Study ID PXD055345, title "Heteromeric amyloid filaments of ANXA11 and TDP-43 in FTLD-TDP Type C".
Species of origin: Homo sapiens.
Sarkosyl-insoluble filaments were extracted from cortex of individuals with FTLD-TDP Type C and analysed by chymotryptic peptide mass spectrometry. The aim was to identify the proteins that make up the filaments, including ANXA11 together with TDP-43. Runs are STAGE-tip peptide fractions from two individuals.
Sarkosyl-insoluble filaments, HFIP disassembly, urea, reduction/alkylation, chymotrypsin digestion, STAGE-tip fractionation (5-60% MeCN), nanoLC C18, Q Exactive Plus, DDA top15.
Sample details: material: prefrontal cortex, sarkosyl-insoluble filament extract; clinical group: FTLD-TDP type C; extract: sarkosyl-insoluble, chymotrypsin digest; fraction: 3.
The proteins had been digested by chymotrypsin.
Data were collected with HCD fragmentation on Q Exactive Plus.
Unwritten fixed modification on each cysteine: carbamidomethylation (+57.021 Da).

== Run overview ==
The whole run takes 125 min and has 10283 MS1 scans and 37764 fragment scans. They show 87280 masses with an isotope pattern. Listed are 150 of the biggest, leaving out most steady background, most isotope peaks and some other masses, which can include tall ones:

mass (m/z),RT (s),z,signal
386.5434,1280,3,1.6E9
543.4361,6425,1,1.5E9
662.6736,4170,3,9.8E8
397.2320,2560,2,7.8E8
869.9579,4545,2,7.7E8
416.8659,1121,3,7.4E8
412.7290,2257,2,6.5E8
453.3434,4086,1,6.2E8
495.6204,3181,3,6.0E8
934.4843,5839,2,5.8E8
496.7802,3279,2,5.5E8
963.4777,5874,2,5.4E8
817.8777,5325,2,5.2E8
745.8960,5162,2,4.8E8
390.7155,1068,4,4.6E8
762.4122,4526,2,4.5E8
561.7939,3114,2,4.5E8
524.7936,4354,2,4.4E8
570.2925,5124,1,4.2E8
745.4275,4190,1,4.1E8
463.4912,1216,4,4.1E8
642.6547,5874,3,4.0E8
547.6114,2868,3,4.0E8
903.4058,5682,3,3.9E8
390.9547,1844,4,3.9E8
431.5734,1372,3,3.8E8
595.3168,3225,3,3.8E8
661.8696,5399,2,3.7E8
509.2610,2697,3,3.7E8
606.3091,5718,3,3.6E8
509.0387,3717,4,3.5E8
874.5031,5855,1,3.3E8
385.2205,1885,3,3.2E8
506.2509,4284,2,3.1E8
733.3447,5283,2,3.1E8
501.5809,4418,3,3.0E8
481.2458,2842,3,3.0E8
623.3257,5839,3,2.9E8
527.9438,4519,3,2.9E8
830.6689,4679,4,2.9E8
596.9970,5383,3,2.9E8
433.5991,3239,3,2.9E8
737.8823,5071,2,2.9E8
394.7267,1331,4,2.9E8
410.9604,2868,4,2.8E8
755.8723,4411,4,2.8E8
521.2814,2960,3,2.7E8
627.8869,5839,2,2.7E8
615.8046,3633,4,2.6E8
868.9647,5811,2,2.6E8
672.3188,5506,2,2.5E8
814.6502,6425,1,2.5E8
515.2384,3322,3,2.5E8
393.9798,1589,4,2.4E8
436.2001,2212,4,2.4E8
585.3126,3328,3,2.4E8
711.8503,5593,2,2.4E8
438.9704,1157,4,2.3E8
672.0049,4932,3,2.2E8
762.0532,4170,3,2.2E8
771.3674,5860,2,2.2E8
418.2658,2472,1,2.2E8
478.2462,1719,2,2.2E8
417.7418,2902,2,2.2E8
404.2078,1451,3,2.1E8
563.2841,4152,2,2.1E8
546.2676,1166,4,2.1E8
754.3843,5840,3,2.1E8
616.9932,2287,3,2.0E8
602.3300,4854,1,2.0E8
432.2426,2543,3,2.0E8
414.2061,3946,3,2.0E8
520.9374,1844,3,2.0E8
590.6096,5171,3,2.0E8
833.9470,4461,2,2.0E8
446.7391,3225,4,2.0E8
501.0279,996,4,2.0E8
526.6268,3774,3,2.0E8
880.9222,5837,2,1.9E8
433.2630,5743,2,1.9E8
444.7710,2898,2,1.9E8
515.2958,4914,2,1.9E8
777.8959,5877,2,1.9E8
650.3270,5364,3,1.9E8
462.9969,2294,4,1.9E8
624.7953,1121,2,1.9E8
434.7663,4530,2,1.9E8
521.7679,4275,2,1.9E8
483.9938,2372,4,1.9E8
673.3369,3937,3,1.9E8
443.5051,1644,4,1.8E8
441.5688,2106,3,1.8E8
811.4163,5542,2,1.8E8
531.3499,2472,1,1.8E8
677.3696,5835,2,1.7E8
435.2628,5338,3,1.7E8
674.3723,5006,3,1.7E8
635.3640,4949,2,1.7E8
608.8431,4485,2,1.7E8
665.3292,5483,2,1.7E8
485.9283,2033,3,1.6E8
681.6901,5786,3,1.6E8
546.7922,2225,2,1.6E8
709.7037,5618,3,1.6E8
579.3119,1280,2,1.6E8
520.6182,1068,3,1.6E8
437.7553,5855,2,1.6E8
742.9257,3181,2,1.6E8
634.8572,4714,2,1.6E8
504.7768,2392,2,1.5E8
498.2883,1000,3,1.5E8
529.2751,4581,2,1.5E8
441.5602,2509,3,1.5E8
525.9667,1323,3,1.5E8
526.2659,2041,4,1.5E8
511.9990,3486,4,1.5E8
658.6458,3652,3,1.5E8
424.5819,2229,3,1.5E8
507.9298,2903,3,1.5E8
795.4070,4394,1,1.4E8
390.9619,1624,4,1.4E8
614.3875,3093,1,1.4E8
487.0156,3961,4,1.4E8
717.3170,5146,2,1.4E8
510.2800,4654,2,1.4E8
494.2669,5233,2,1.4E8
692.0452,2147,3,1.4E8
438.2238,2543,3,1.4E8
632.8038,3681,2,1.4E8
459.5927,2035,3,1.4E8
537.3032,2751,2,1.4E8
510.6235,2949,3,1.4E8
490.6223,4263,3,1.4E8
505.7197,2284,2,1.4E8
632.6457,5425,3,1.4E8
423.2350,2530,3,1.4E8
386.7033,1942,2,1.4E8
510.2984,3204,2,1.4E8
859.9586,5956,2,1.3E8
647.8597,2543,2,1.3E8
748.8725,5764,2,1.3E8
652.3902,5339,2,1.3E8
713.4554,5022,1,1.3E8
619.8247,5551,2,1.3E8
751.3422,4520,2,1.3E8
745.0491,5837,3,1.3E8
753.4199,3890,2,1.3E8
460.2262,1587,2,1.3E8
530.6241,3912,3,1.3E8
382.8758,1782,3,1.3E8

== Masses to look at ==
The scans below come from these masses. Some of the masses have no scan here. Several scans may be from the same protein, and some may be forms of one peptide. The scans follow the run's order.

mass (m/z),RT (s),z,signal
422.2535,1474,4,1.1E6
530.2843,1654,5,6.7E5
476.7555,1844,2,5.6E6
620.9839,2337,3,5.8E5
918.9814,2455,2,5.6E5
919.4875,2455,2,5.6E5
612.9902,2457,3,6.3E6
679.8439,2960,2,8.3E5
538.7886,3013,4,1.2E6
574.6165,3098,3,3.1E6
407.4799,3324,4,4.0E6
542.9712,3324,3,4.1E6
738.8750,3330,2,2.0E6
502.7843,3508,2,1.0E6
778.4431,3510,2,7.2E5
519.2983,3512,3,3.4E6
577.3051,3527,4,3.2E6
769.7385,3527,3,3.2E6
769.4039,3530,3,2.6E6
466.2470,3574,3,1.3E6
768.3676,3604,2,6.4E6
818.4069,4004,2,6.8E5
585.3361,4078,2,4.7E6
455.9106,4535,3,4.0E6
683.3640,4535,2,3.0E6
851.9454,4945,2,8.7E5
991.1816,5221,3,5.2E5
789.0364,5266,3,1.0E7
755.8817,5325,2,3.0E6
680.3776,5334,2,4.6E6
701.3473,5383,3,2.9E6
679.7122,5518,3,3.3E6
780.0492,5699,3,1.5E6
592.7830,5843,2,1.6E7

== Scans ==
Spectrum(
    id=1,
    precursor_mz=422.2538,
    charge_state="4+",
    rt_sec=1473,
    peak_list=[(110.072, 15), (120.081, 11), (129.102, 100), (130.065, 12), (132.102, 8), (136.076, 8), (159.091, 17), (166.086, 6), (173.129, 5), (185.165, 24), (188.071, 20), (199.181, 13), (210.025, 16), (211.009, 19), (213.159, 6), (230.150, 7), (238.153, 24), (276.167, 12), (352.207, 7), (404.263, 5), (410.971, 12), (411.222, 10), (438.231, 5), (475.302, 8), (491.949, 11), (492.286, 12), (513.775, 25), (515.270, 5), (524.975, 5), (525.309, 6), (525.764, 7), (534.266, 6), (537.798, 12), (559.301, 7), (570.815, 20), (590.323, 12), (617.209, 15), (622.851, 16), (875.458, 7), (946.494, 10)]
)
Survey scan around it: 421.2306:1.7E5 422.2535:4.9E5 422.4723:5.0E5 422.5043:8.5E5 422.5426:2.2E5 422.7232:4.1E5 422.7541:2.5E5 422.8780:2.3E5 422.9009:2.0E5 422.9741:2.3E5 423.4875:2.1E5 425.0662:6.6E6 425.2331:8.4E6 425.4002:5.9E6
Labelled peaks: {"y2": 276.167, "y3": 404.263, "y4": 475.302, "y4++": 238.153, "y5": 590.323, "y6++": 352.207, "y8": 875.458, "y8++": 438.231, "y9": 946.494, "y10++": 537.798, "y12++": 622.851, "y14+++": 491.949, "y15+++": 524.975, "b2": 213.159, "a2": 185.165, "y14+++ M+1": 492.286, "y15+++ M+1": 525.309}
Interpretation: LVTKAVKAGDIDAKTR, secure, 99%

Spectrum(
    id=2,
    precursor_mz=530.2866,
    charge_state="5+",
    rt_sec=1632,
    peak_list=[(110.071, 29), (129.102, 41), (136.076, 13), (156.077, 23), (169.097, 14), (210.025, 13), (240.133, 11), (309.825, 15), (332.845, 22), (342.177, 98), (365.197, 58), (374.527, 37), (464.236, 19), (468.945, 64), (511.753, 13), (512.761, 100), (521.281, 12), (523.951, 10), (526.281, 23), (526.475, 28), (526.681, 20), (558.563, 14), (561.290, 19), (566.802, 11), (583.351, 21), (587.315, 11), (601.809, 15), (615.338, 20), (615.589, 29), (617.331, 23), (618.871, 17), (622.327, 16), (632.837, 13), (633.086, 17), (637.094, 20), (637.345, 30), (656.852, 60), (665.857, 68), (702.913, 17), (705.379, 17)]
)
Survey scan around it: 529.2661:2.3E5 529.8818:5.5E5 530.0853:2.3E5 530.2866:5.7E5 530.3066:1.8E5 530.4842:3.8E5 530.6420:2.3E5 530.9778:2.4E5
Labelled peaks: {"y10++": 566.802, "y11++": 617.331, "y12++": 665.857, "b8++": 464.236, "b8+++": 309.825, "b9++": 512.761, "b9+++": 342.177, "b10++": 561.290, "b10+++": 374.527, "y1-H2O": 129.102, "y12-H2O++": 656.852, "y13-H2O++": 705.379, "parent-H2O^5": 526.281, "parent-NH3^5": 526.475, "PPPPPT internal": 587.315}
Interpretation: VDDLDRRGPPPPPTASEPTRRSTK via the M+2 peak, probable, 90%

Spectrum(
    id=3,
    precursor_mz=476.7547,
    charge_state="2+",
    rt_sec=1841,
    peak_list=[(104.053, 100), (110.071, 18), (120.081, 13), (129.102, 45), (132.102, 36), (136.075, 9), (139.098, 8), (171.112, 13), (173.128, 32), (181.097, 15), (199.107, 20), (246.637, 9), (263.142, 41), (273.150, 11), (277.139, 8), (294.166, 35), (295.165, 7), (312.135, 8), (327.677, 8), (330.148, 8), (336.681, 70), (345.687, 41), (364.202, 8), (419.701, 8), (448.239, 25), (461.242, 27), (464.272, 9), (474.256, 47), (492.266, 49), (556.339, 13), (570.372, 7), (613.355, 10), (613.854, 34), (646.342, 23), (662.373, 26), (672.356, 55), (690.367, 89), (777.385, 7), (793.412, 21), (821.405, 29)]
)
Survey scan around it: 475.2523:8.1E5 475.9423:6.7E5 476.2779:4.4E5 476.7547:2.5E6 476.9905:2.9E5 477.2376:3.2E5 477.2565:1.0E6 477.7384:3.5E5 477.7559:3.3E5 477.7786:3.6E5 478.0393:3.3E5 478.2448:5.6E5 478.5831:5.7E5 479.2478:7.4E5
Labelled peaks: {"y1": 132.102, "y2": 263.142, "y4": 461.242, "b2": 294.166, "b4": 492.266, "b4++": 246.637, "b5++": 295.165, "b6": 690.367, "b6++": 345.687, "b7": 821.405, "b2-NH3": 277.139, "b4-H2O": 474.256, "b6-H2O": 672.356, "b6-H2O++": 336.681, "a4": 464.272, "a6": 662.373, "a7": 793.412, "PT-CO internal": 171.112, "PT-H2O internal": 181.097, "PT internal": 199.107, "PTM-H2O internal": 312.135, "PTM internal": 330.148, "Imm-M": 104.053, "Imm-H": 110.071}
Interpretation: RHPTPTML, secure, 99%

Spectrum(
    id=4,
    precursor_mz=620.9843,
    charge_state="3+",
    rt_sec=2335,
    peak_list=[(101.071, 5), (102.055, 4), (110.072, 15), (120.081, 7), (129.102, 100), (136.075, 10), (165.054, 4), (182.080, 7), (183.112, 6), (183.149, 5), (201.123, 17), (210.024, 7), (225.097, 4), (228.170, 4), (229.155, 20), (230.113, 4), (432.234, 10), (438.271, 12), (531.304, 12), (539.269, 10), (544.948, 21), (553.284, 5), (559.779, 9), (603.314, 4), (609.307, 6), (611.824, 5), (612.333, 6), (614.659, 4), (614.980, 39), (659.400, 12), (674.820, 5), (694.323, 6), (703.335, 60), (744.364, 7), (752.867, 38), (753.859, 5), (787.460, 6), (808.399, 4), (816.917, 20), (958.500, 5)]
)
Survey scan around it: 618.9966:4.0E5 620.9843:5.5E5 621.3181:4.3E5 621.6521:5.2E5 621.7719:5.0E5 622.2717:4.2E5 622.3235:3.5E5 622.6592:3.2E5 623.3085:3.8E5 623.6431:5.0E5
Labelled peaks: {"y3": 432.234, "y4": 531.304, "y5": 659.400, "y6": 787.460, "y9++": 559.779, "y11++": 674.820, "y12++": 703.335, "y13++": 752.867, "y14++": 816.917, "y14+++": 544.948, "y12-H2O++": 694.323, "y13-NH3++": 744.364, "y14-NH3++": 808.399, "b4-H2O": 438.271, "a1": 102.055, "a2": 201.123, "parent-H2O+++": 614.980, "VK internal": 228.170, "Imm-Q": 101.071}
Interpretation: EVKVGTECGNQKVRAW, secure, 99%

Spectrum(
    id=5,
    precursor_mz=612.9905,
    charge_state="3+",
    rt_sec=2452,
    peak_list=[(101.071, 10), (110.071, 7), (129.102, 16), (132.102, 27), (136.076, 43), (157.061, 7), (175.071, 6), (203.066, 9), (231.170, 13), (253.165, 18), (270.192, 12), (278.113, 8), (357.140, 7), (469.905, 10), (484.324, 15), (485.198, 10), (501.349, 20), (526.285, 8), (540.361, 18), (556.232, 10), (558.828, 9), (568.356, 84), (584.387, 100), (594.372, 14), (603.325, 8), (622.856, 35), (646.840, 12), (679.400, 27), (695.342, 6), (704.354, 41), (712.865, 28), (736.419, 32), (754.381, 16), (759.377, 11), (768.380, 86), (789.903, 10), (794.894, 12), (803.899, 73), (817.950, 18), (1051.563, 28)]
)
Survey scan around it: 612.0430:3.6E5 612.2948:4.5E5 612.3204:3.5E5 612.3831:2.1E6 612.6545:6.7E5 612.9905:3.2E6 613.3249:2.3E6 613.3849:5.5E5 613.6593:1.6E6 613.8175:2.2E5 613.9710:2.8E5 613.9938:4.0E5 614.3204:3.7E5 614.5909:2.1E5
Labelled peaks: {"y1": 132.102, "y2": 231.170, "b10": 1051.563, "b10++": 526.285, "b12++": 603.325, "b13++": 646.840, "b14++": 704.354, "b15++": 768.380, "b16++": 803.899, "b14-H2O++": 695.342, "b15-H2O++": 759.377, "b16-H2O++": 794.894, "PGSD internal": 357.140, "PGSDQ internal": 485.198, "PGSDQA internal": 556.232, "Imm-Q": 101.071, "Imm-H": 110.071}
Interpretation: LSQSHVARATPGSDQAVL, probable, 90%

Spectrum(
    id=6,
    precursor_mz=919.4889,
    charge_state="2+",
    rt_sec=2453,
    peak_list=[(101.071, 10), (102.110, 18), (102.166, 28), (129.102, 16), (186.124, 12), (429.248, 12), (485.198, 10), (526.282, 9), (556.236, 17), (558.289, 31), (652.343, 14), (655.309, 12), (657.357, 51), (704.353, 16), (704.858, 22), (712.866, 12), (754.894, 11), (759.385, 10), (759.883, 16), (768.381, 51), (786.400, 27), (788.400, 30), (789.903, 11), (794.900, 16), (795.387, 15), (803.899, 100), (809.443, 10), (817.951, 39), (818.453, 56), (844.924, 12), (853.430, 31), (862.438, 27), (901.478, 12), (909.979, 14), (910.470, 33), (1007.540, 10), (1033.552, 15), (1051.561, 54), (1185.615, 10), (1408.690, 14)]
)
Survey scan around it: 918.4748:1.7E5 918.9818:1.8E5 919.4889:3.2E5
Labelled peaks: {"y8": 786.400, "y12": 1185.615, "y15++": 754.894, "y17++": 862.438, "b6": 652.343, "b10": 1051.561, "b10++": 526.282, "b14++": 704.353, "b15++": 768.381, "b16++": 803.899, "b17++": 853.430, "b10-H2O": 1033.552, "b15-H2O++": 759.385, "b16-H2O++": 794.900, "b16-NH3++": 795.387, "b17-NH3++": 844.924, "parent-H2O++": 909.979, "parent-NH3++": 910.470, "PGSDQ internal": 485.198, "PGSDQA internal": 556.236, "Imm-Q": 101.071, "b14++ M+1": 704.858, "b15-H2O++ M+1": 759.883}
Interpretation: LSQSHVARATPGSDQAVL via the M+1 peak, probable, 90%

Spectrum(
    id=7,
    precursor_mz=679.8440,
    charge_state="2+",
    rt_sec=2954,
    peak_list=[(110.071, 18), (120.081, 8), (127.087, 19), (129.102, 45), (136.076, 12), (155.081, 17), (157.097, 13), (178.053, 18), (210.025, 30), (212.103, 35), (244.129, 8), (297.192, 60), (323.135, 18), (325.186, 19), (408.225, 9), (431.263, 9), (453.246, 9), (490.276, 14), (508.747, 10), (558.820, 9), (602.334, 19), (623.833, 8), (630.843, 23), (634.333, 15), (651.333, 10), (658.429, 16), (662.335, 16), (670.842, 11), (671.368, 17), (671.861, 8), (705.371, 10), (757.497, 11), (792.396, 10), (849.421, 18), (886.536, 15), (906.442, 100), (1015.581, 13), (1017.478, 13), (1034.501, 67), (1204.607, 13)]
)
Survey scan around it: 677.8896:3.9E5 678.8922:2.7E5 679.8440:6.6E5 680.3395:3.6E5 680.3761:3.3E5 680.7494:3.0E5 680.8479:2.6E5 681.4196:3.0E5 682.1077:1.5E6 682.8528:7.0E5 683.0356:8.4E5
Labelled peaks: {"y4": 490.276, "y6": 634.333, "y7": 705.371, "y8": 792.396, "y9": 849.421, "y10": 906.442, "y11": 1034.501, "y13": 1204.607, "y14++": 651.333, "b2": 155.081, "b3": 212.103, "b4": 325.186, "b5": 453.246, "y11-NH3": 1017.478, "y11-H2O++": 508.747, "a2": 127.087, "a4": 297.192, "parent-H2O++": 670.842, "Imm-F": 120.081}
Interpretation: GPGLQGGSAGSPARF, secure, 99%

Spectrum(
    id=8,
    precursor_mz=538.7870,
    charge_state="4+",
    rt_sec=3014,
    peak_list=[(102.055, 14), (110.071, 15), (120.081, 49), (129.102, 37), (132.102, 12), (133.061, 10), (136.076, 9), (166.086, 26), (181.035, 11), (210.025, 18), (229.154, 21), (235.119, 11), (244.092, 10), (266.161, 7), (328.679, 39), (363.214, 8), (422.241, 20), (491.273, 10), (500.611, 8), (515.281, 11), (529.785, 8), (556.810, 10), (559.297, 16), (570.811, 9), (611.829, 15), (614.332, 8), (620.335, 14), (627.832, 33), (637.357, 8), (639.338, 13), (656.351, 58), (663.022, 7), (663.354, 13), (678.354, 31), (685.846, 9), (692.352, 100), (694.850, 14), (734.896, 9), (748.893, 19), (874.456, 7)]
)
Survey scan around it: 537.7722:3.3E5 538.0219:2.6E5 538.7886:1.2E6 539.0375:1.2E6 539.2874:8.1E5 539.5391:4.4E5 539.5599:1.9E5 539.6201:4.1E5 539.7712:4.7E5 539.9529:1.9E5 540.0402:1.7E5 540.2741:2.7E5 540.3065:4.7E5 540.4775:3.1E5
Labelled peaks: {"y1": 166.086, "y4": 422.241, "y5": 559.297, "y6": 656.351, "y6++": 328.679, "b2": 244.092, "b5": 614.332, "b10++": 627.832, "b11++": 692.352, "b12++": 748.893, "b15+++": 620.335, "b16+++": 639.338, "b17+++": 663.022, "PH internal": 235.119, "HK internal": 266.161, "PHK internal": 363.214, "PHKGA internal": 491.273, "Imm-E": 102.055, "Imm-H": 110.071, "Imm-F": 120.081, "b17+++ M+1": 663.354}
Interpretation: DQIRTIERNQEIPHKGAF, secure, 99%

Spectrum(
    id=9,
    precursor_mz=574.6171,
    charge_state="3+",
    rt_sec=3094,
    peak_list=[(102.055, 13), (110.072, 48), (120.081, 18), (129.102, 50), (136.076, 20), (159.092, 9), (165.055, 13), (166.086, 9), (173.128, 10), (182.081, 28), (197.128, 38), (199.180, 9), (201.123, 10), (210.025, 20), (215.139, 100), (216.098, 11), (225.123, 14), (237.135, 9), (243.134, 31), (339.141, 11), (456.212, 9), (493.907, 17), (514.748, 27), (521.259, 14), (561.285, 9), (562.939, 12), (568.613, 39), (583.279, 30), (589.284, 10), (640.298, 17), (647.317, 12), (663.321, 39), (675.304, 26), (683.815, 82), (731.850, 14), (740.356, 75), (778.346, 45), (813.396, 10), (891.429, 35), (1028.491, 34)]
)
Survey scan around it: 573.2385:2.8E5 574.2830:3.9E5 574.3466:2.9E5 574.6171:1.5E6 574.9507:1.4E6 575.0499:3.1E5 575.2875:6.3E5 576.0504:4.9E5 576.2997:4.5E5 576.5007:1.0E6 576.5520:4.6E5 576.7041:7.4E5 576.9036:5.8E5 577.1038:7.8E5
Labelled peaks: {"y5": 663.321, "y6": 778.346, "y7": 891.429, "y8": 1028.491, "y8++": 514.748, "y9++": 583.279, "y10++": 640.298, "y11++": 683.815, "y11+++": 456.212, "y12++": 740.356, "y12+++": 493.907, "b2": 243.134, "y11-NH3++": 675.304, "y12-NH3++": 731.850, "b2-H2O": 225.123, "b7-H2O": 813.396, "b9-H2O++": 521.259, "a1": 102.055, "a2": 215.139, "parent-H2O+++": 568.613, "LS-CO internal": 173.128, "LS internal": 201.123, "SQ internal": 216.098, "SNH internal": 339.141, "Imm-H": 110.072, "Imm-W": 159.092}
Interpretation: ELLSNHHLDSQSRW, secure, 99%

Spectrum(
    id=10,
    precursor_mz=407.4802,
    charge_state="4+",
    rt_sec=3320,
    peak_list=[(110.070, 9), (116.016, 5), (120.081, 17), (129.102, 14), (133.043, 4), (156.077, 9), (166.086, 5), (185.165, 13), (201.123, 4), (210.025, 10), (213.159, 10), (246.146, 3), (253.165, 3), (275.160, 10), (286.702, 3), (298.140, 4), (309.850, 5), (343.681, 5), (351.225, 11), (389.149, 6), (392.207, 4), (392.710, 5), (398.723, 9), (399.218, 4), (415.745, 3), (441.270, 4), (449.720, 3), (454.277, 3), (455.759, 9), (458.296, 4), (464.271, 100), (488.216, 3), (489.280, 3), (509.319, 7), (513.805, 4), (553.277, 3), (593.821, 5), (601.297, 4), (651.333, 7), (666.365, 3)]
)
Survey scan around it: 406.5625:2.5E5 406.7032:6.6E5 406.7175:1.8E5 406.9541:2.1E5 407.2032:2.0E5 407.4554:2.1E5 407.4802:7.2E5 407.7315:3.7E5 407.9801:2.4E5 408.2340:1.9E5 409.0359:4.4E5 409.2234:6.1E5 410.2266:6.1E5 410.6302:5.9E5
Labelled peaks: {"y4++": 286.702, "y5++": 351.225, "y6++": 415.745, "y7++": 464.271, "y7+++": 309.850, "y8++": 513.805, "y9++": 593.821, "y10++": 651.333, "b2": 213.159, "b4": 441.270, "b5": 601.297, "y7-NH3++": 455.759, "a2": 185.165, "LDC internal": 389.149, "VLDC internal": 488.216, "Imm-C(cam)": 133.043}
Interpretation: LVLDCVPEERRKL, secure, 99%

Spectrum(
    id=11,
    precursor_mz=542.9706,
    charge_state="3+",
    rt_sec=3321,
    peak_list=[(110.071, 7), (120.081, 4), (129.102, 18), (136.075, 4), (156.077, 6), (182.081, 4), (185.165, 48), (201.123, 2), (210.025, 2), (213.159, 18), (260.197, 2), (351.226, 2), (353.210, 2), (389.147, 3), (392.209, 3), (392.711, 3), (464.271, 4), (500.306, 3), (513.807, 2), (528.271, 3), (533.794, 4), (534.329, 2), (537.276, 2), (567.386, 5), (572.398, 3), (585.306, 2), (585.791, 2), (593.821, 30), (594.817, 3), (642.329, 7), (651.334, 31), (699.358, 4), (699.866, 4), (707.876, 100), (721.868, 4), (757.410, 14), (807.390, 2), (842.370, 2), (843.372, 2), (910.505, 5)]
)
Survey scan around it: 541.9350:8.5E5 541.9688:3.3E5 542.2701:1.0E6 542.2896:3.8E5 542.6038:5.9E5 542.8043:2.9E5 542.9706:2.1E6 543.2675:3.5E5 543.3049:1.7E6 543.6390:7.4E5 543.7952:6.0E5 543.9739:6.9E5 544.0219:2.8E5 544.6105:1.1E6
The same neutral mass as scan 10, in a different charge state and at about the same time. Shared peaks include scan 10's b2, y5++, y7++, y8++, y9++ and y10++.
Labelled peaks: {"y2": 260.197, "y4": 572.398, "y5++": 351.226, "y7++": 464.271, "y8++": 513.807, "y9++": 593.821, "y10++": 651.334, "y11++": 707.876, "y12++": 757.410, "b2": 213.159, "y7-NH3": 910.505, "y9-NH3++": 585.306, "y10-H2O++": 642.329, "y11-NH3++": 699.358, "a2": 185.165, "LDC internal": 389.147, "y11-NH3++ M+1": 699.866}
Interpretation: LVLDCVPEERRKL, secure, 99%

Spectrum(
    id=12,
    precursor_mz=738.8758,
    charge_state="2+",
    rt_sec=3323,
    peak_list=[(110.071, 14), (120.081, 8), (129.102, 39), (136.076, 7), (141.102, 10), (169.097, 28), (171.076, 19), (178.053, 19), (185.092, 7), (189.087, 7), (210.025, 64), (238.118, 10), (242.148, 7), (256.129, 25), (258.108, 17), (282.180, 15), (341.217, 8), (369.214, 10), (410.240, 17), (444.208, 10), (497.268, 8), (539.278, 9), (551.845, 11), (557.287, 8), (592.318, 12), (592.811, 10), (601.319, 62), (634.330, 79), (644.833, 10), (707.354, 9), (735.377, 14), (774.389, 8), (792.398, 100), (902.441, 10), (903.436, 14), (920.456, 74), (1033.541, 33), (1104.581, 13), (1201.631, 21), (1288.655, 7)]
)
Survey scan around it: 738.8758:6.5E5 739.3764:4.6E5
Labelled peaks: {"y6": 634.330, "y7": 735.377, "y8": 792.398, "y9": 920.456, "y10": 1033.541, "y11": 1104.581, "y12": 1201.631, "y12++": 601.319, "y13": 1288.655, "y13++": 644.833, "b2": 189.087, "b5": 444.208, "b6": 557.287, "y8-H2O": 774.389, "y9-H2O": 902.441, "y9-NH3": 903.436, "y12-H2O++": 592.318, "y12-NH3++": 592.811, "b2-H2O": 171.076, "b3-H2O": 258.108, "b6-H2O": 539.278, "PA-CO internal": 141.102, "PA internal": 169.097, "SP internal": 185.092, "SPA-H2O internal": 238.118, "LQ internal": 242.148, "SPA internal": 256.129, "PAL internal": 282.180, "SPAL internal": 369.214, "PALQ internal": 410.240, "Imm-F": 120.081}
Interpretation: STSPALQGTPASRGF, secure, 99%

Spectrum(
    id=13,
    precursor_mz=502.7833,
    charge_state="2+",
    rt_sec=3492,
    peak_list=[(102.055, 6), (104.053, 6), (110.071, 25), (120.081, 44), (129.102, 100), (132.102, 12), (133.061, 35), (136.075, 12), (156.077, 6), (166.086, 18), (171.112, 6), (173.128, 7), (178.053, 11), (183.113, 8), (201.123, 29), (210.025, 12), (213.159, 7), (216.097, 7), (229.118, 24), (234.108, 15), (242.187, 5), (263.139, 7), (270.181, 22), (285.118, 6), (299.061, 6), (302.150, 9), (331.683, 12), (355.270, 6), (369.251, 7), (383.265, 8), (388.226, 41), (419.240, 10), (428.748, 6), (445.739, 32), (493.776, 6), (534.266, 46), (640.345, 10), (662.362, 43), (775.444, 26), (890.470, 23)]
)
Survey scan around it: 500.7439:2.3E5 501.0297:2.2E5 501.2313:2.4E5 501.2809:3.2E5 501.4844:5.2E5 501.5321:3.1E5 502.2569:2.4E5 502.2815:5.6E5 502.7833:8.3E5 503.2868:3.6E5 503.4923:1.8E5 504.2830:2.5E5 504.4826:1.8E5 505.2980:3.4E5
Labelled peaks: {"y1": 166.086, "y2": 263.139, "y3": 419.240, "y4": 534.266, "y5": 662.362, "y5++": 331.683, "y6": 775.444, "y6++": 388.226, "y7": 890.470, "y7++": 445.739, "b2": 229.118, "a2": 201.123, "LK internal": 242.187, "Imm-F": 120.081}
Interpretation: IDLKDRPF via the M+1 peak, secure, 99%

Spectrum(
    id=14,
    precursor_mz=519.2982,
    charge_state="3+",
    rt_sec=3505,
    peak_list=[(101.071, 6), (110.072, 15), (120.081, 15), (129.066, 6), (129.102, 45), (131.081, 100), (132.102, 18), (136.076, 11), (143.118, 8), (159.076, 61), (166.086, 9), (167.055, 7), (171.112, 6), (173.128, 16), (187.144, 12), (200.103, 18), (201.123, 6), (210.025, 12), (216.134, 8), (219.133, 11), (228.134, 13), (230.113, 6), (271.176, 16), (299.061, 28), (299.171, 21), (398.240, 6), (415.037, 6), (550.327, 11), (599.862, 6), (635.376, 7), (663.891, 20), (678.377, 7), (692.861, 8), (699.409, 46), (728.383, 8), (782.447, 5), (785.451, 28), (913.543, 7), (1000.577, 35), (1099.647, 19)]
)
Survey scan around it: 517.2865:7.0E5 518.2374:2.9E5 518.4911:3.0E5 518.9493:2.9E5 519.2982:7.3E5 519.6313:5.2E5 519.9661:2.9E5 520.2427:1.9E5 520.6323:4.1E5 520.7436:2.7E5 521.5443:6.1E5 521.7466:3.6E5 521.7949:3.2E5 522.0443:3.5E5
Labelled peaks: {"y1": 132.102, "y2": 219.133, "y7": 785.451, "y8": 913.543, "y9": 1000.577, "y10": 1099.647, "y10++": 550.327, "y11++": 599.862, "y12++": 635.376, "y13++": 663.891, "y14++": 699.409, "b2": 159.076, "b3": 230.113, "y2-H2O": 201.123, "a2": 131.081, "AG-CO internal": 101.071, "AG internal": 129.066, "AV-CO internal": 143.118, "AV internal": 171.112, "AAG internal": 200.103, "SK internal": 216.134, "GAV internal": 228.134, "AGAV internal": 299.171}
Interpretation: SAAGAVVSKPREIASL, secure, 99%

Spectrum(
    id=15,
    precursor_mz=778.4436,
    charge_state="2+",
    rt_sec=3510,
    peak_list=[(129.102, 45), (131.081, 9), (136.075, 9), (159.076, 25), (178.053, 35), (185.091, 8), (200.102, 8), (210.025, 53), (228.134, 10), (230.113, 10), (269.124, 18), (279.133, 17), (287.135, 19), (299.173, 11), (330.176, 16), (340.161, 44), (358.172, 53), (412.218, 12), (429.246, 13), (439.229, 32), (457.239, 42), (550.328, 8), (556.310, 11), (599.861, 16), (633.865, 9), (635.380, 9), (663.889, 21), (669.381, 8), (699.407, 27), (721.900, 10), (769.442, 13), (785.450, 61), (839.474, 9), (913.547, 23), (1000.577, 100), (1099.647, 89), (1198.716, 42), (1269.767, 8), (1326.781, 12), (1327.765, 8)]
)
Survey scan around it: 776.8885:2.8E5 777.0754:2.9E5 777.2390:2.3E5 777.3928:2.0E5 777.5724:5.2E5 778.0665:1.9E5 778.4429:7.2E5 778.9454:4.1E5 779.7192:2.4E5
The same neutral mass as scan 14, in a different charge state and at about the same time. Recurring here: scan 14's y8, y9, y10, y10++, y11++, y12++, y13++ and y14++.
Labelled peaks: {"y7": 785.450, "y8": 913.547, "y9": 1000.577, "y10": 1099.647, "y10++": 550.328, "y11": 1198.716, "y11++": 599.861, "y12++": 635.380, "y13": 1326.781, "y13++": 663.889, "y14++": 699.407, "b2": 159.076, "b3": 230.113, "b4": 287.135, "b5": 358.172, "b6": 457.239, "b7": 556.310, "b13++": 633.865, "b14++": 669.381, "b4-H2O": 269.124, "b5-H2O": 340.161, "b6-H2O": 439.229, "a2": 131.081, "a5": 330.176, "a6": 429.246, "parent-H2O++": 769.442, "AAG internal": 200.102, "GAV internal": 228.134, "AGAV internal": 299.173}
Interpretation: SAAGAVVSKPREIASL, secure, 99%

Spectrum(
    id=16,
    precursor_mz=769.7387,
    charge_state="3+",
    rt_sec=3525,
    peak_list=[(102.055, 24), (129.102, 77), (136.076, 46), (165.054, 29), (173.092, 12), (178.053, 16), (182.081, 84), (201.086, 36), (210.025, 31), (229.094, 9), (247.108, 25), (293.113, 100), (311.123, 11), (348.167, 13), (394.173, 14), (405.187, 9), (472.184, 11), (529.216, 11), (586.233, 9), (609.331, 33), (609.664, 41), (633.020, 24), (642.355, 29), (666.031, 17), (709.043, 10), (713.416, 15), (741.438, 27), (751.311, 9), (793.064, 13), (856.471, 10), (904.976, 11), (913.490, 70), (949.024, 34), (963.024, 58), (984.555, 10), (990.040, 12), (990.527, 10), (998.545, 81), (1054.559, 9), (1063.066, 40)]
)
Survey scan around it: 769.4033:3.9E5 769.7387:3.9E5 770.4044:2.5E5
Labelled peaks: {"y1": 182.081, "y2": 311.123, "b6": 713.416, "b13++": 741.438, "b15++": 856.471, "b16++": 913.490, "b17++": 963.024, "b18++": 998.545, "b19++": 1063.066, "y2-H2O": 293.113, "b16-NH3++": 904.976, "b19-NH3++": 1054.559, "TA internal": 173.092, "AE internal": 201.086, "Imm-E": 102.055, "Imm-Y": 136.076}
Interpretation: KLTEQIKIAQTARDDNVAEY via the M+1 peak, probable, 90%

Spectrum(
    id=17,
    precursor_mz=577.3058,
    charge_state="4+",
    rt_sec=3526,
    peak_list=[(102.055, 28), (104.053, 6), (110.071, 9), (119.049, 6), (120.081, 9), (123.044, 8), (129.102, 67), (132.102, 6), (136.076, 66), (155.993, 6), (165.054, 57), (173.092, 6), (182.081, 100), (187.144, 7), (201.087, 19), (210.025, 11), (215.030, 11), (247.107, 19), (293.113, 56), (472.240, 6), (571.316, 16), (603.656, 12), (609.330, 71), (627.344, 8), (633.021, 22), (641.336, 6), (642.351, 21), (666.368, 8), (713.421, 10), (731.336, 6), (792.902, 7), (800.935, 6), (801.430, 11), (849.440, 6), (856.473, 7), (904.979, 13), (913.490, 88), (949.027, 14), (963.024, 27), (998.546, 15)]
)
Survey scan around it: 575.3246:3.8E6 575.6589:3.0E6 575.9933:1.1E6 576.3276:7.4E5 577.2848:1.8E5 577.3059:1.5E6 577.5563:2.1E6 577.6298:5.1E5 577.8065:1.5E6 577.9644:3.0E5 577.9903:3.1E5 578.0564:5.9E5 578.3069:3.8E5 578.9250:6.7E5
Labelled peaks: {"y1": 182.081, "b6": 713.421, "b15++": 856.473, "b15+++": 571.316, "b16++": 913.490, "b16+++": 609.330, "b17++": 963.024, "b17+++": 642.351, "b18++": 998.546, "y2-H2O": 293.113, "b16-NH3++": 904.979, "TA internal": 173.092, "AE internal": 201.087, "LTEQ internal": 472.240, "Imm-E": 102.055, "Imm-Y": 136.076}
Interpretation: KLTEQIKIAQTARDDNVAEY, probable, 90%

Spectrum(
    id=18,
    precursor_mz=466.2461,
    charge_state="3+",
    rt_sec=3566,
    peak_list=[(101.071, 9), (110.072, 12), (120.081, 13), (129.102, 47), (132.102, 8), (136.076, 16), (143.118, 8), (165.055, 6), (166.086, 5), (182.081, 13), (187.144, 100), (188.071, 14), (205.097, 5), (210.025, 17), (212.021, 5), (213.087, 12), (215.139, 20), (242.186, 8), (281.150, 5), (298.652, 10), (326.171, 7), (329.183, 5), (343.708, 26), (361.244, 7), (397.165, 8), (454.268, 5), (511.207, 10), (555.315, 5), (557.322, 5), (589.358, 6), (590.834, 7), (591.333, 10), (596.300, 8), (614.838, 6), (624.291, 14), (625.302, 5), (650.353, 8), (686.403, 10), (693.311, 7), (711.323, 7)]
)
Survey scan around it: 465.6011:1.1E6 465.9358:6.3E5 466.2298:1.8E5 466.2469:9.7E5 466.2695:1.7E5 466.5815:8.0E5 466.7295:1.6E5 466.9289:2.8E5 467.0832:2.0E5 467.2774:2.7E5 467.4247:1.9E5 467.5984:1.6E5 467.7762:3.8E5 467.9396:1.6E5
Labelled peaks: {"y1": 132.102, "y3": 361.244, "y5": 589.358, "y6": 686.403, "y6++": 343.708, "b3": 397.165, "b5": 511.207, "b6": 624.291, "b7": 711.323, "y2-H2O": 215.139, "b7-H2O": 693.311, "a6": 596.300, "PDI internal": 326.171, "PDIK internal": 454.268, "PDIKT internal": 555.315, "Imm-H": 110.072}
Interpretation: CVHGGLSPDIKTL, secure, 99%

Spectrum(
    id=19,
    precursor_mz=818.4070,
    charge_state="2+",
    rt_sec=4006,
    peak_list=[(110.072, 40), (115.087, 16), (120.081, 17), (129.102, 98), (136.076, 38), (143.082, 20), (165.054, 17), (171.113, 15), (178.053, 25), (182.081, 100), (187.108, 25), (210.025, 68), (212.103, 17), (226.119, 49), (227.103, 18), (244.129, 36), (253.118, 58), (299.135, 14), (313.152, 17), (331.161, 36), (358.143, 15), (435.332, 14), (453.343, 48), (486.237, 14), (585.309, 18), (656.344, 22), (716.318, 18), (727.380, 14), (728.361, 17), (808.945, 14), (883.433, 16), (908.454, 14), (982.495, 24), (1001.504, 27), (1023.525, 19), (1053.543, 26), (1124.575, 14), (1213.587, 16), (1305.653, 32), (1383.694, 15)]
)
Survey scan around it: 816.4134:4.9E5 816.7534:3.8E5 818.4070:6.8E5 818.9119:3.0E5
Labelled peaks: {"y1": 182.081, "y2": 253.118, "y8": 908.454, "y12": 1305.653, "b3": 244.129, "b4": 331.161, "b8": 728.361, "b12": 1213.587, "b14": 1383.694, "b3-H2O": 226.119, "b4-H2O": 313.152, "SPN internal": 299.135, "PEM internal": 358.143, "KPEM internal": 486.237, "Imm-Y": 136.076}
Interpretation: GSVSPNSVKPEMVAAY, probable, 90%

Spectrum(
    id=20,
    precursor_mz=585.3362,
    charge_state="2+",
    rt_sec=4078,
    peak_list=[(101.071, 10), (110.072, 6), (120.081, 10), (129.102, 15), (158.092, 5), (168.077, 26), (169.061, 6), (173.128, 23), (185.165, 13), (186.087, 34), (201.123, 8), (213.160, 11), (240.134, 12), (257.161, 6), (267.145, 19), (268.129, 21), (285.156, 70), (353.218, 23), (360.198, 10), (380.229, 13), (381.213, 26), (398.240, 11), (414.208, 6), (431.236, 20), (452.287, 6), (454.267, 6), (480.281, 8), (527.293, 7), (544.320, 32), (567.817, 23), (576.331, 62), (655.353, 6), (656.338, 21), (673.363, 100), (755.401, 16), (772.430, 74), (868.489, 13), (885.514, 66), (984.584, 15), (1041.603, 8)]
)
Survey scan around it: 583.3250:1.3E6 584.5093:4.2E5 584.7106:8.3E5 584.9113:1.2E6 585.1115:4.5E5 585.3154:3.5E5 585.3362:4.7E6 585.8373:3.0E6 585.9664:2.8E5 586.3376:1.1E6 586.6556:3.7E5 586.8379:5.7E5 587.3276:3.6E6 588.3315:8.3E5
Labelled peaks: {"y3": 360.198, "y4": 431.236, "y5": 544.320, "y6": 673.363, "y7": 772.430, "y8": 885.514, "y9": 984.584, "y10": 1041.603, "b2": 186.087, "b3": 285.156, "b4": 398.240, "y4-NH3": 414.208, "y5-NH3": 527.293, "y6-H2O": 655.353, "y6-NH3": 656.338, "y7-NH3": 755.401, "y8-NH3": 868.489, "b2-H2O": 168.077, "b2-NH3": 169.061, "b3-H2O": 267.145, "b3-NH3": 268.129, "b4-H2O": 380.229, "b4-NH3": 381.213, "b5-NH3": 480.281, "a1": 101.071, "a2": 158.092, "a3": 257.161, "parent-H2O++": 576.331, "VL-CO internal": 185.165, "VL internal": 213.160}
Interpretation: QGVLVELARAN, secure, 99%

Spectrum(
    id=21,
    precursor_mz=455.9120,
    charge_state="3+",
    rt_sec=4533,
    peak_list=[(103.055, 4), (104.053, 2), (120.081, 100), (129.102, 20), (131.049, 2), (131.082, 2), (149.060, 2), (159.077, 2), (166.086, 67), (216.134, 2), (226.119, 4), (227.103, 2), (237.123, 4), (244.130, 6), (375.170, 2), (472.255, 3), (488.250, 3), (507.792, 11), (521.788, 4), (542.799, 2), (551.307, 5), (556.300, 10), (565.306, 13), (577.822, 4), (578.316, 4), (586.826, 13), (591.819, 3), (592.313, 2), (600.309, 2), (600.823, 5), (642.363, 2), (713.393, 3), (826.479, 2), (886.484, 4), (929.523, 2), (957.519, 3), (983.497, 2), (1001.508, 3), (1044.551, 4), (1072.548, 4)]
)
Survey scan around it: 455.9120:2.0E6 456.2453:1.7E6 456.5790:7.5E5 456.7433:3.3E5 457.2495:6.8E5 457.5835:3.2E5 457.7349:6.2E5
Labelled peaks: {"y1": 166.086, "y2": 237.123, "b2": 244.130, "b3": 375.170, "b4": 488.250, "b7": 886.484, "b8++": 472.255, "b9++": 521.788, "b10++": 565.306, "b11++": 600.823, "b2-H2O": 226.119, "b2-NH3": 227.103, "b10-H2O++": 556.300, "b11-H2O++": 591.819, "b11-NH3++": 592.313, "a2": 216.134, "SA-CO internal": 131.082, "SA internal": 159.077, "Imm-M": 104.053, "Imm-F": 120.081}
Interpretation: KDMLLERGVSAF, secure, 99%

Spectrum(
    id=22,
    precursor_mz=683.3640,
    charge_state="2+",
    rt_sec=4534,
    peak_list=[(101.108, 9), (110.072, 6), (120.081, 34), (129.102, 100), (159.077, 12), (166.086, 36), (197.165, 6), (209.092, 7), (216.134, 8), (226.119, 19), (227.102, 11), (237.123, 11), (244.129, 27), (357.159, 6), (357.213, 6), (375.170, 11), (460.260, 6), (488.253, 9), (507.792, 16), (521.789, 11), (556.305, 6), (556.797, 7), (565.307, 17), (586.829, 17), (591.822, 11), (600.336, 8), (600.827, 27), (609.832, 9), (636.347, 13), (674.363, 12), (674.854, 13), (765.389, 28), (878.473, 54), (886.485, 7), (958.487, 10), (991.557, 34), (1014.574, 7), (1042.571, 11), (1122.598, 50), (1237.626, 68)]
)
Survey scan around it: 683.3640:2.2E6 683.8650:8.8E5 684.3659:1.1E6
The same neutral mass as scan 21, at another charge and at about the same time. The peaks in common include scan 21's b3, b4, b7, b9++, b10++, b11++, y1 and y2.
Labelled peaks: {"y1": 166.086, "y2": 237.123, "y6": 636.347, "y7": 765.389, "y8": 878.473, "y9": 991.557, "y10": 1122.598, "y11": 1237.626, "b2": 244.129, "b3": 375.170, "b4": 488.253, "b7": 886.485, "b9": 1042.571, "b9++": 521.789, "b10++": 565.307, "b11++": 600.827, "b2-H2O": 226.119, "b2-NH3": 227.102, "b3-H2O": 357.159, "b10-H2O++": 556.305, "b10-NH3++": 556.797, "b11-H2O++": 591.822, "a1": 101.108, "a2": 216.134, "a4": 460.260, "a9": 1014.574, "parent-H2O++": 674.363, "parent-NH3++": 674.854, "SA internal": 159.077, "Imm-F": 120.081}
Interpretation: KDMLLERGVSAF, secure, 99%

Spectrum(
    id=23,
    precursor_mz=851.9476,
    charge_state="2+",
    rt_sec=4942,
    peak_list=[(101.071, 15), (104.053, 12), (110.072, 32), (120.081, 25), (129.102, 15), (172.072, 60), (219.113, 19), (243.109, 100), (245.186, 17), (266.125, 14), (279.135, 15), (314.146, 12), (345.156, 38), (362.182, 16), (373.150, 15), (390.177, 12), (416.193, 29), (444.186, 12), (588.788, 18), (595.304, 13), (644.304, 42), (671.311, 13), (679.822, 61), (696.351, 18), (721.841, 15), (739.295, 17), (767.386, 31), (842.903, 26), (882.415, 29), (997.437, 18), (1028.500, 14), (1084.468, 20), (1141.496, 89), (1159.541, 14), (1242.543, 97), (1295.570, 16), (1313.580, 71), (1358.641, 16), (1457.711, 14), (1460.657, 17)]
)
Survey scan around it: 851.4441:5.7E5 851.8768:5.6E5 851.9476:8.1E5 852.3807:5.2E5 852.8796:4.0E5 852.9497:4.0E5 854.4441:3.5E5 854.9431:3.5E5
Labelled peaks: {"y2": 245.186, "b9": 1028.500, "b10": 1159.541, "b11++": 644.304, "b12": 1358.641, "b12++": 679.822, "b13": 1457.711, "b12-NH3++": 671.311, "Imm-Q": 101.071, "Imm-M": 104.053}
Interpretation: LQERPSTESMQAVIL via the M+1 peak, probable, 90%

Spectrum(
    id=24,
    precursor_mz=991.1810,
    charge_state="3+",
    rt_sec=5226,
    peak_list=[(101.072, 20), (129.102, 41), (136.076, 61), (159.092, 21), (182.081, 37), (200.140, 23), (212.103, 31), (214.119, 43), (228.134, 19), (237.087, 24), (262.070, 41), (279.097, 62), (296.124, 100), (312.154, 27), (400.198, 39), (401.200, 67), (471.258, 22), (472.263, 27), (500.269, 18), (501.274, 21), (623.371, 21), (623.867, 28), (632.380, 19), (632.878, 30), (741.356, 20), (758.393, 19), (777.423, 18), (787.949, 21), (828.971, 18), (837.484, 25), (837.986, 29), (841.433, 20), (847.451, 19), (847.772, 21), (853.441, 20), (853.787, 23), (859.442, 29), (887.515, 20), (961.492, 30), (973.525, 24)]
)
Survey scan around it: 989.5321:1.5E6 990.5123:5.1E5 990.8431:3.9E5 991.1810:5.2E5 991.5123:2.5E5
Labelled peaks: {"y1": 182.081, "y2": 296.124, "b2": 228.134, "b12++": 632.380, "b15++": 787.949, "b16++": 837.484, "y2-NH3": 279.097, "b12-H2O++": 623.371, "b12-NH3++": 623.867, "b16-NH3++": 828.971, "a1": 101.072, "a2": 200.140, "PVD internal": 312.154, "Imm-Y": 136.076, "b12++ M+1": 632.878, "b16++ M+1": 837.986}
Interpretation: QVKVQGPKGLVEPVDVVDNADGTQTVNY via the M+2 peak, uncertain, 60% or none of these, uncertain, 40%

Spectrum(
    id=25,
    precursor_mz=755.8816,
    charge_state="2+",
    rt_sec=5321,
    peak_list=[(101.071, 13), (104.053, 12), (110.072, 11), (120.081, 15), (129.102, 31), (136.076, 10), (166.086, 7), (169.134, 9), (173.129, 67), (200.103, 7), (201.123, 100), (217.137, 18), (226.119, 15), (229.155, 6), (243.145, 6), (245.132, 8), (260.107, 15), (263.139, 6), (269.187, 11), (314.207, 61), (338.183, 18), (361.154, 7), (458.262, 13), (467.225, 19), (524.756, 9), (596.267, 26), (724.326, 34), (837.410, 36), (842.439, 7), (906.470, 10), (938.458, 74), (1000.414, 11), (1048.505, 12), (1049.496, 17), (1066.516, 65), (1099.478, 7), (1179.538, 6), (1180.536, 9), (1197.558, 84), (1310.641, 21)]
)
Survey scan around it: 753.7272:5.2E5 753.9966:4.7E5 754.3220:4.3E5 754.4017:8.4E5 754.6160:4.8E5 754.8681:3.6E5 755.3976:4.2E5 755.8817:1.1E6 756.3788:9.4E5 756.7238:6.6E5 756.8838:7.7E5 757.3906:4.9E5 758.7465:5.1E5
Labelled peaks: {"y2": 338.183, "y3": 467.225, "y4": 596.267, "y5": 724.326, "y6": 837.410, "y7": 938.458, "y8": 1066.516, "y9": 1197.558, "y10": 1310.641, "b2": 201.123, "b3": 314.207, "y8-H2O": 1048.505, "y8-NH3": 1049.496, "y8-H2O++": 524.756, "y9-H2O": 1179.538, "y9-NH3": 1180.536, "a2": 173.129, "IM-CO internal": 217.137, "IM internal": 245.132, "MQ internal": 260.107, "MQT internal": 361.154, "Imm-Q": 101.071, "Imm-M": 104.053, "Imm-Y": 136.076}
Interpretation: SLIMQTLQEERY, secure, 99%

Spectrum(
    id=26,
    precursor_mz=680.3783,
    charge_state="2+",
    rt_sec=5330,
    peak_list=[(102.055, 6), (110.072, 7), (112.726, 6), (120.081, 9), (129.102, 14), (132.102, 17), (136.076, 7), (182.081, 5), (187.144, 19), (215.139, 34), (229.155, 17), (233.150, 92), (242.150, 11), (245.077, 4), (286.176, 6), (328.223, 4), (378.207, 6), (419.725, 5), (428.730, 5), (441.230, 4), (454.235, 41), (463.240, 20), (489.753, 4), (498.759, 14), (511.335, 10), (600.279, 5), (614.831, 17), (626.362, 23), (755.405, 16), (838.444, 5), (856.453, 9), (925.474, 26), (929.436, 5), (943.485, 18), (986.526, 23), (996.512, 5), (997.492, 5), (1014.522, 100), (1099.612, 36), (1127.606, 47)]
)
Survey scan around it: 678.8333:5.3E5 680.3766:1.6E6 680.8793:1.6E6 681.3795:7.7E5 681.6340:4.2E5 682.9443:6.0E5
Labelled peaks: {"y1": 132.102, "y2": 233.150, "b4": 511.335, "b5": 626.362, "b6": 755.405, "b6++": 378.207, "b7": 856.453, "b7++": 428.730, "b8": 943.485, "b9": 1014.522, "b10": 1127.606, "b11++": 614.831, "y2-H2O": 215.139, "y3-H2O": 328.223, "b7-H2O": 838.444, "b7-H2O++": 419.725, "b8-H2O": 925.474, "b8-H2O++": 463.240, "b9-H2O": 996.512, "b9-NH3": 997.492, "b9-H2O++": 498.759, "a9": 986.526, "a10": 1099.612, "QL internal": 242.150, "DE internal": 245.077, "AIT internal": 286.176, "Imm-E": 102.055}
Interpretation: RQLLDETSAITL, secure, 99%

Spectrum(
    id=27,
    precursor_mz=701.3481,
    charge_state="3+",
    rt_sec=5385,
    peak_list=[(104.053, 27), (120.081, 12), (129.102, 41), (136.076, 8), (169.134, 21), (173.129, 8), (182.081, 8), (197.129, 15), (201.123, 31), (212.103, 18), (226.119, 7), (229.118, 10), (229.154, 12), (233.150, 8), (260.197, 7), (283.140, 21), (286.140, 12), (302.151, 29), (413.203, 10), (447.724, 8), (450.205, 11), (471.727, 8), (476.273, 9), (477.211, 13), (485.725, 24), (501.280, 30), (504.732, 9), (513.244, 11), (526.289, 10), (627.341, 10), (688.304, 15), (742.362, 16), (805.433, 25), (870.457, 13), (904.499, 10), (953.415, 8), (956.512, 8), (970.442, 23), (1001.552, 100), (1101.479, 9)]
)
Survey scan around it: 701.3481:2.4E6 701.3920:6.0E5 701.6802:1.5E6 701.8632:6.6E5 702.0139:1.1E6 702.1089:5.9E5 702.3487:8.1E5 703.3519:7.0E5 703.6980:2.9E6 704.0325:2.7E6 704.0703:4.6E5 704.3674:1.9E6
Labelled peaks: {"y2": 260.197, "y4": 476.273, "y7": 805.433, "y8": 904.499, "y9": 1001.552, "y9++": 501.280, "b6": 688.304, "b8++": 450.205, "b9": 970.442, "b9++": 485.725, "b10": 1101.479, "b9-NH3": 953.415, "b9-NH3++": 477.211, "PV-CO internal": 169.134, "PV internal": 197.129, "PN internal": 212.103, "PNA internal": 283.140, "PVSE internal": 413.203, "PVSEL internal": 526.289, "Imm-M": 104.053}
Interpretation: ANKQDMPNAMPVSELTDKL, probable, 90%

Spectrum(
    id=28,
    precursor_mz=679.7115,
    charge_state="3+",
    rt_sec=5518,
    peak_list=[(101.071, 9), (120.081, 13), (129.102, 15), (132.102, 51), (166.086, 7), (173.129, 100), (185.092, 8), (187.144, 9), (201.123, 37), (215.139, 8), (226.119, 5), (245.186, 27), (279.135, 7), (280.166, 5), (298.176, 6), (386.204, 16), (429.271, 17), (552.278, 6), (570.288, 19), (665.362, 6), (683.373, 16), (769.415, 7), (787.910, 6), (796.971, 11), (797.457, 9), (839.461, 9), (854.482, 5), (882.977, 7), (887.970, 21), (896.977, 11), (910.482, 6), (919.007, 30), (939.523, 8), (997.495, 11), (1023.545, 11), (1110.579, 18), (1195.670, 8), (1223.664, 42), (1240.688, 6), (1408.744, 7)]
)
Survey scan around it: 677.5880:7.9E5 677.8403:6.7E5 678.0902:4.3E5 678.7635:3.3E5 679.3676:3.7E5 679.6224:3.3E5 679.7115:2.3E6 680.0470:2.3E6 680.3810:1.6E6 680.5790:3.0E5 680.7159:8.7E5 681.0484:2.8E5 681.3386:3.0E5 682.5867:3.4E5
Labelled peaks: {"y1": 132.102, "y2": 245.186, "y4": 429.271, "y15++": 796.971, "y16++": 854.482, "y17++": 919.007, "b2": 201.123, "b9": 997.495, "b10": 1110.579, "b11": 1223.664, "b14++": 769.415, "b17++": 896.977, "b17-H2O++": 887.970, "a2": 173.129, "a11": 1195.670, "PS internal": 185.092, "GAP internal": 226.119, "PSL-H2O internal": 280.166, "PSL internal": 298.176, "KEGA internal": 386.204}
Interpretation: TVEDGPREILIKEGAPSLL, secure, 99%

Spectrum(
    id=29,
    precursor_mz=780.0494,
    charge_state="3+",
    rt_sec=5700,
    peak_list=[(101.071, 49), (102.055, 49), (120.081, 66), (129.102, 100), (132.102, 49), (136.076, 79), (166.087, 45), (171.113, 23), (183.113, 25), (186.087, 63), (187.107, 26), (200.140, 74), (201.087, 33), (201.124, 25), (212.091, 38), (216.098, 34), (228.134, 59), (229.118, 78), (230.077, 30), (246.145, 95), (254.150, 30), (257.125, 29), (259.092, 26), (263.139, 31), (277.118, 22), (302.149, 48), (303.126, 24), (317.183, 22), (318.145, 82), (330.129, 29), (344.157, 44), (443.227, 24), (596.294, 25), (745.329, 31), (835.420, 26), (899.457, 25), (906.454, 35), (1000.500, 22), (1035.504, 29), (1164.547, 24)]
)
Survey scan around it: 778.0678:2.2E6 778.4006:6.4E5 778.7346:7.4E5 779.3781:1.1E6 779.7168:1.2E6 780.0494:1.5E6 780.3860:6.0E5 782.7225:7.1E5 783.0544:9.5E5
Labelled peaks: {"y1": 132.102, "y2": 246.145, "y3": 317.183, "b2": 200.140, "b7": 835.420, "b8": 906.454, "b9": 1035.504, "b10": 1164.547, "y2-H2O": 228.134, "y2-NH3": 229.118, "b2-NH3": 183.113, "EEA internal": 330.129, "SQQ internal": 344.157, "SQQV internal": 443.227, "Imm-Q": 101.071, "Imm-E": 102.055, "Imm-Y": 136.076}
Interpretation: AKTLYEEAEEANDLSQQVANL via the M+2 peak, probable, 90%

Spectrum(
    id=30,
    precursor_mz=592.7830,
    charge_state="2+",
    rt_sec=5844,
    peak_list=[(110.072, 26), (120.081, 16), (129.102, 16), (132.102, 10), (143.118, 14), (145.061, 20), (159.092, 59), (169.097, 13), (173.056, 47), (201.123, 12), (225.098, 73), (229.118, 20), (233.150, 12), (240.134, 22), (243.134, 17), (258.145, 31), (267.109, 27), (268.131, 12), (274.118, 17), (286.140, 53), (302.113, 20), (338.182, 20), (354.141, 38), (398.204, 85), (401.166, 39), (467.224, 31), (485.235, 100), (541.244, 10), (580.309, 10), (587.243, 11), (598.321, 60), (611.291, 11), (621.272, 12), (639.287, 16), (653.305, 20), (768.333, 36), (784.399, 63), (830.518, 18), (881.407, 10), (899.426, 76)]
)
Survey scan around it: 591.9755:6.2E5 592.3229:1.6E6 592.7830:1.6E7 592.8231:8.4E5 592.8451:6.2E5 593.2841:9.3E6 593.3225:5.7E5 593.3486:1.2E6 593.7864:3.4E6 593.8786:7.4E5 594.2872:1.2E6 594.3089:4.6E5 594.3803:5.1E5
Labelled peaks: {"y1": 132.102, "y3": 398.204, "y4": 485.235, "y5": 598.321, "y6": 784.399, "y7": 899.426, "b2": 173.056, "b3": 286.140, "b4": 401.166, "b5": 587.243, "y2-H2O": 243.134, "y4-H2O": 467.224, "y5-H2O": 580.309, "b3-H2O": 268.131, "a2": 145.061, "a3": 258.145, "LS internal": 201.123, "SH internal": 225.098, "LD internal": 229.118, "HE internal": 267.109, "DW-CO internal": 274.118, "DW internal": 302.113, "LSH internal": 338.182, "SHE internal": 354.141, "Imm-H": 110.072, "Imm-W": 159.092}
Interpretation: DGLDWLSHEL, secure, 99%

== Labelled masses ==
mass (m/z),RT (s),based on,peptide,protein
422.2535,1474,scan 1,LVTKAVKAGDIDAKTR,NCDN
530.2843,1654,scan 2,VDDLDRRGPPPPPTASEPTRRSTK via the M+2 peak,TCERG1
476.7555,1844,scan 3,RHPTPTML,TCERG1
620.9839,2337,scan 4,EVKVGTECGNQKVRAW,FLNA
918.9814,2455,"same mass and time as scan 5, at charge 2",LSQSHVARATPGSDQAVL,NCDN
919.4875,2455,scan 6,LSQSHVARATPGSDQAVL via the M+1 peak,NCDN
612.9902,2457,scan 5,LSQSHVARATPGSDQAVL,NCDN
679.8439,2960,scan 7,GPGLQGGSAGSPARF,FLNA
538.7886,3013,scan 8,DQIRTIERNQEIPHKGAF,PPP6C
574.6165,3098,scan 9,ELLSNHHLDSQSRW,TCERG1
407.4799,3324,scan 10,LVLDCVPEERRKL,TCERG1
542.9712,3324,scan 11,LVLDCVPEERRKL,TCERG1
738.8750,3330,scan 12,STSPALQGTPASRGF,NCDN
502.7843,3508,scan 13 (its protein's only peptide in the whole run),IDLKDRPF via the M+1 peak,NME2 (or a close relative) (rests on one peptide)
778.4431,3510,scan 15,SAAGAVVSKPREIASL,TMCC1
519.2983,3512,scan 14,SAAGAVVSKPREIASL,TMCC1
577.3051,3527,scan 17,KLTEQIKIAQTARDDNVAEY,TMCC1
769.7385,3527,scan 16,KLTEQIKIAQTARDDNVAEY via the M+1 peak,TMCC1
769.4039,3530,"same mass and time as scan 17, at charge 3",KLTEQIKIAQTARDDNVAEY,TMCC1
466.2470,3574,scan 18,CVHGGLSPDIKTL,PPP6C
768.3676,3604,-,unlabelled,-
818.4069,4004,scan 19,GSVSPNSVKPEMVAAY,NCDN
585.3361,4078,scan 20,QGVLVELARAN,NCDN
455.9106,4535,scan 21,KDMLLERGVSAF,TCERG1
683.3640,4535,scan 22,KDMLLERGVSAF,TCERG1
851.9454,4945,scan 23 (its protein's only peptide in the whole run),LQERPSTESMQAVIL via the M+1 peak,LRRC14 (rests on one peptide)
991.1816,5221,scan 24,QVKVQGPKGLVEPVDVVDNADGTQTVNY via the M+2 peak (uncertain),"FLNA, if the peptide is right"
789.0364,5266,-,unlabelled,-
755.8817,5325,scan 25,SLIMQTLQEERY,TMCC1
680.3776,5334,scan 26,RQLLDETSAITL,TCERG1
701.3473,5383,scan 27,ANKQDMPNAMPVSELTDKL,ARF5
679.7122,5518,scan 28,TVEDGPREILIKEGAPSLL,NCDN
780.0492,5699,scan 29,AKTLYEEAEEANDLSQQVANL via the M+2 peak,NCDN
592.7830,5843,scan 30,DGLDWLSHEL,ARF5

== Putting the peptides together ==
- Scans 1, 5, 6, 12, 19, 20, 28 and 29: 7 peptides of Neurochondrin (NCDN, Q9UBB6). These scans cover residues 58-73, 425-445, 472-490, 581-595, 603-620 and 672-698 of its 729 residues.
- Scans 2, 3, 9, 10, 11, 21, 22 and 26: 6 peptides of Transcription elongation regulator 1 (TCERG1, O14776). These scans cover residues 588-595, 667-678, 801-814, 962-973, 1058-1070 and 1075-1098 of its 1098 residues.
- Scans 4 and 7: 2 peptides of Filamin-A (FLNA, P21333). These scans cover residues 567-582 and 1074-1088 of its 2647 residues. Scan 24 may belong here too.
- Scans 8 and 18: 2 peptides of Serine/threonine-protein phosphatase 6 catalytic subunit (PPP6C, O00743). These scans cover residues 161-191 of its 305 residues.
- Scans 14, 15, 16, 17 and 25: 3 peptides of Transmembrane and coiled-coil domains protein 1 (TMCC1, O94876). These scans cover residues 243-262, 360-375 and 492-503 of its 653 residues.
- Scans 27 and 30: 2 peptides of ADP-ribosylation factor 5 (ARF5, P84085). These scans cover residues 125-143 and 168-177 of its 180 residues.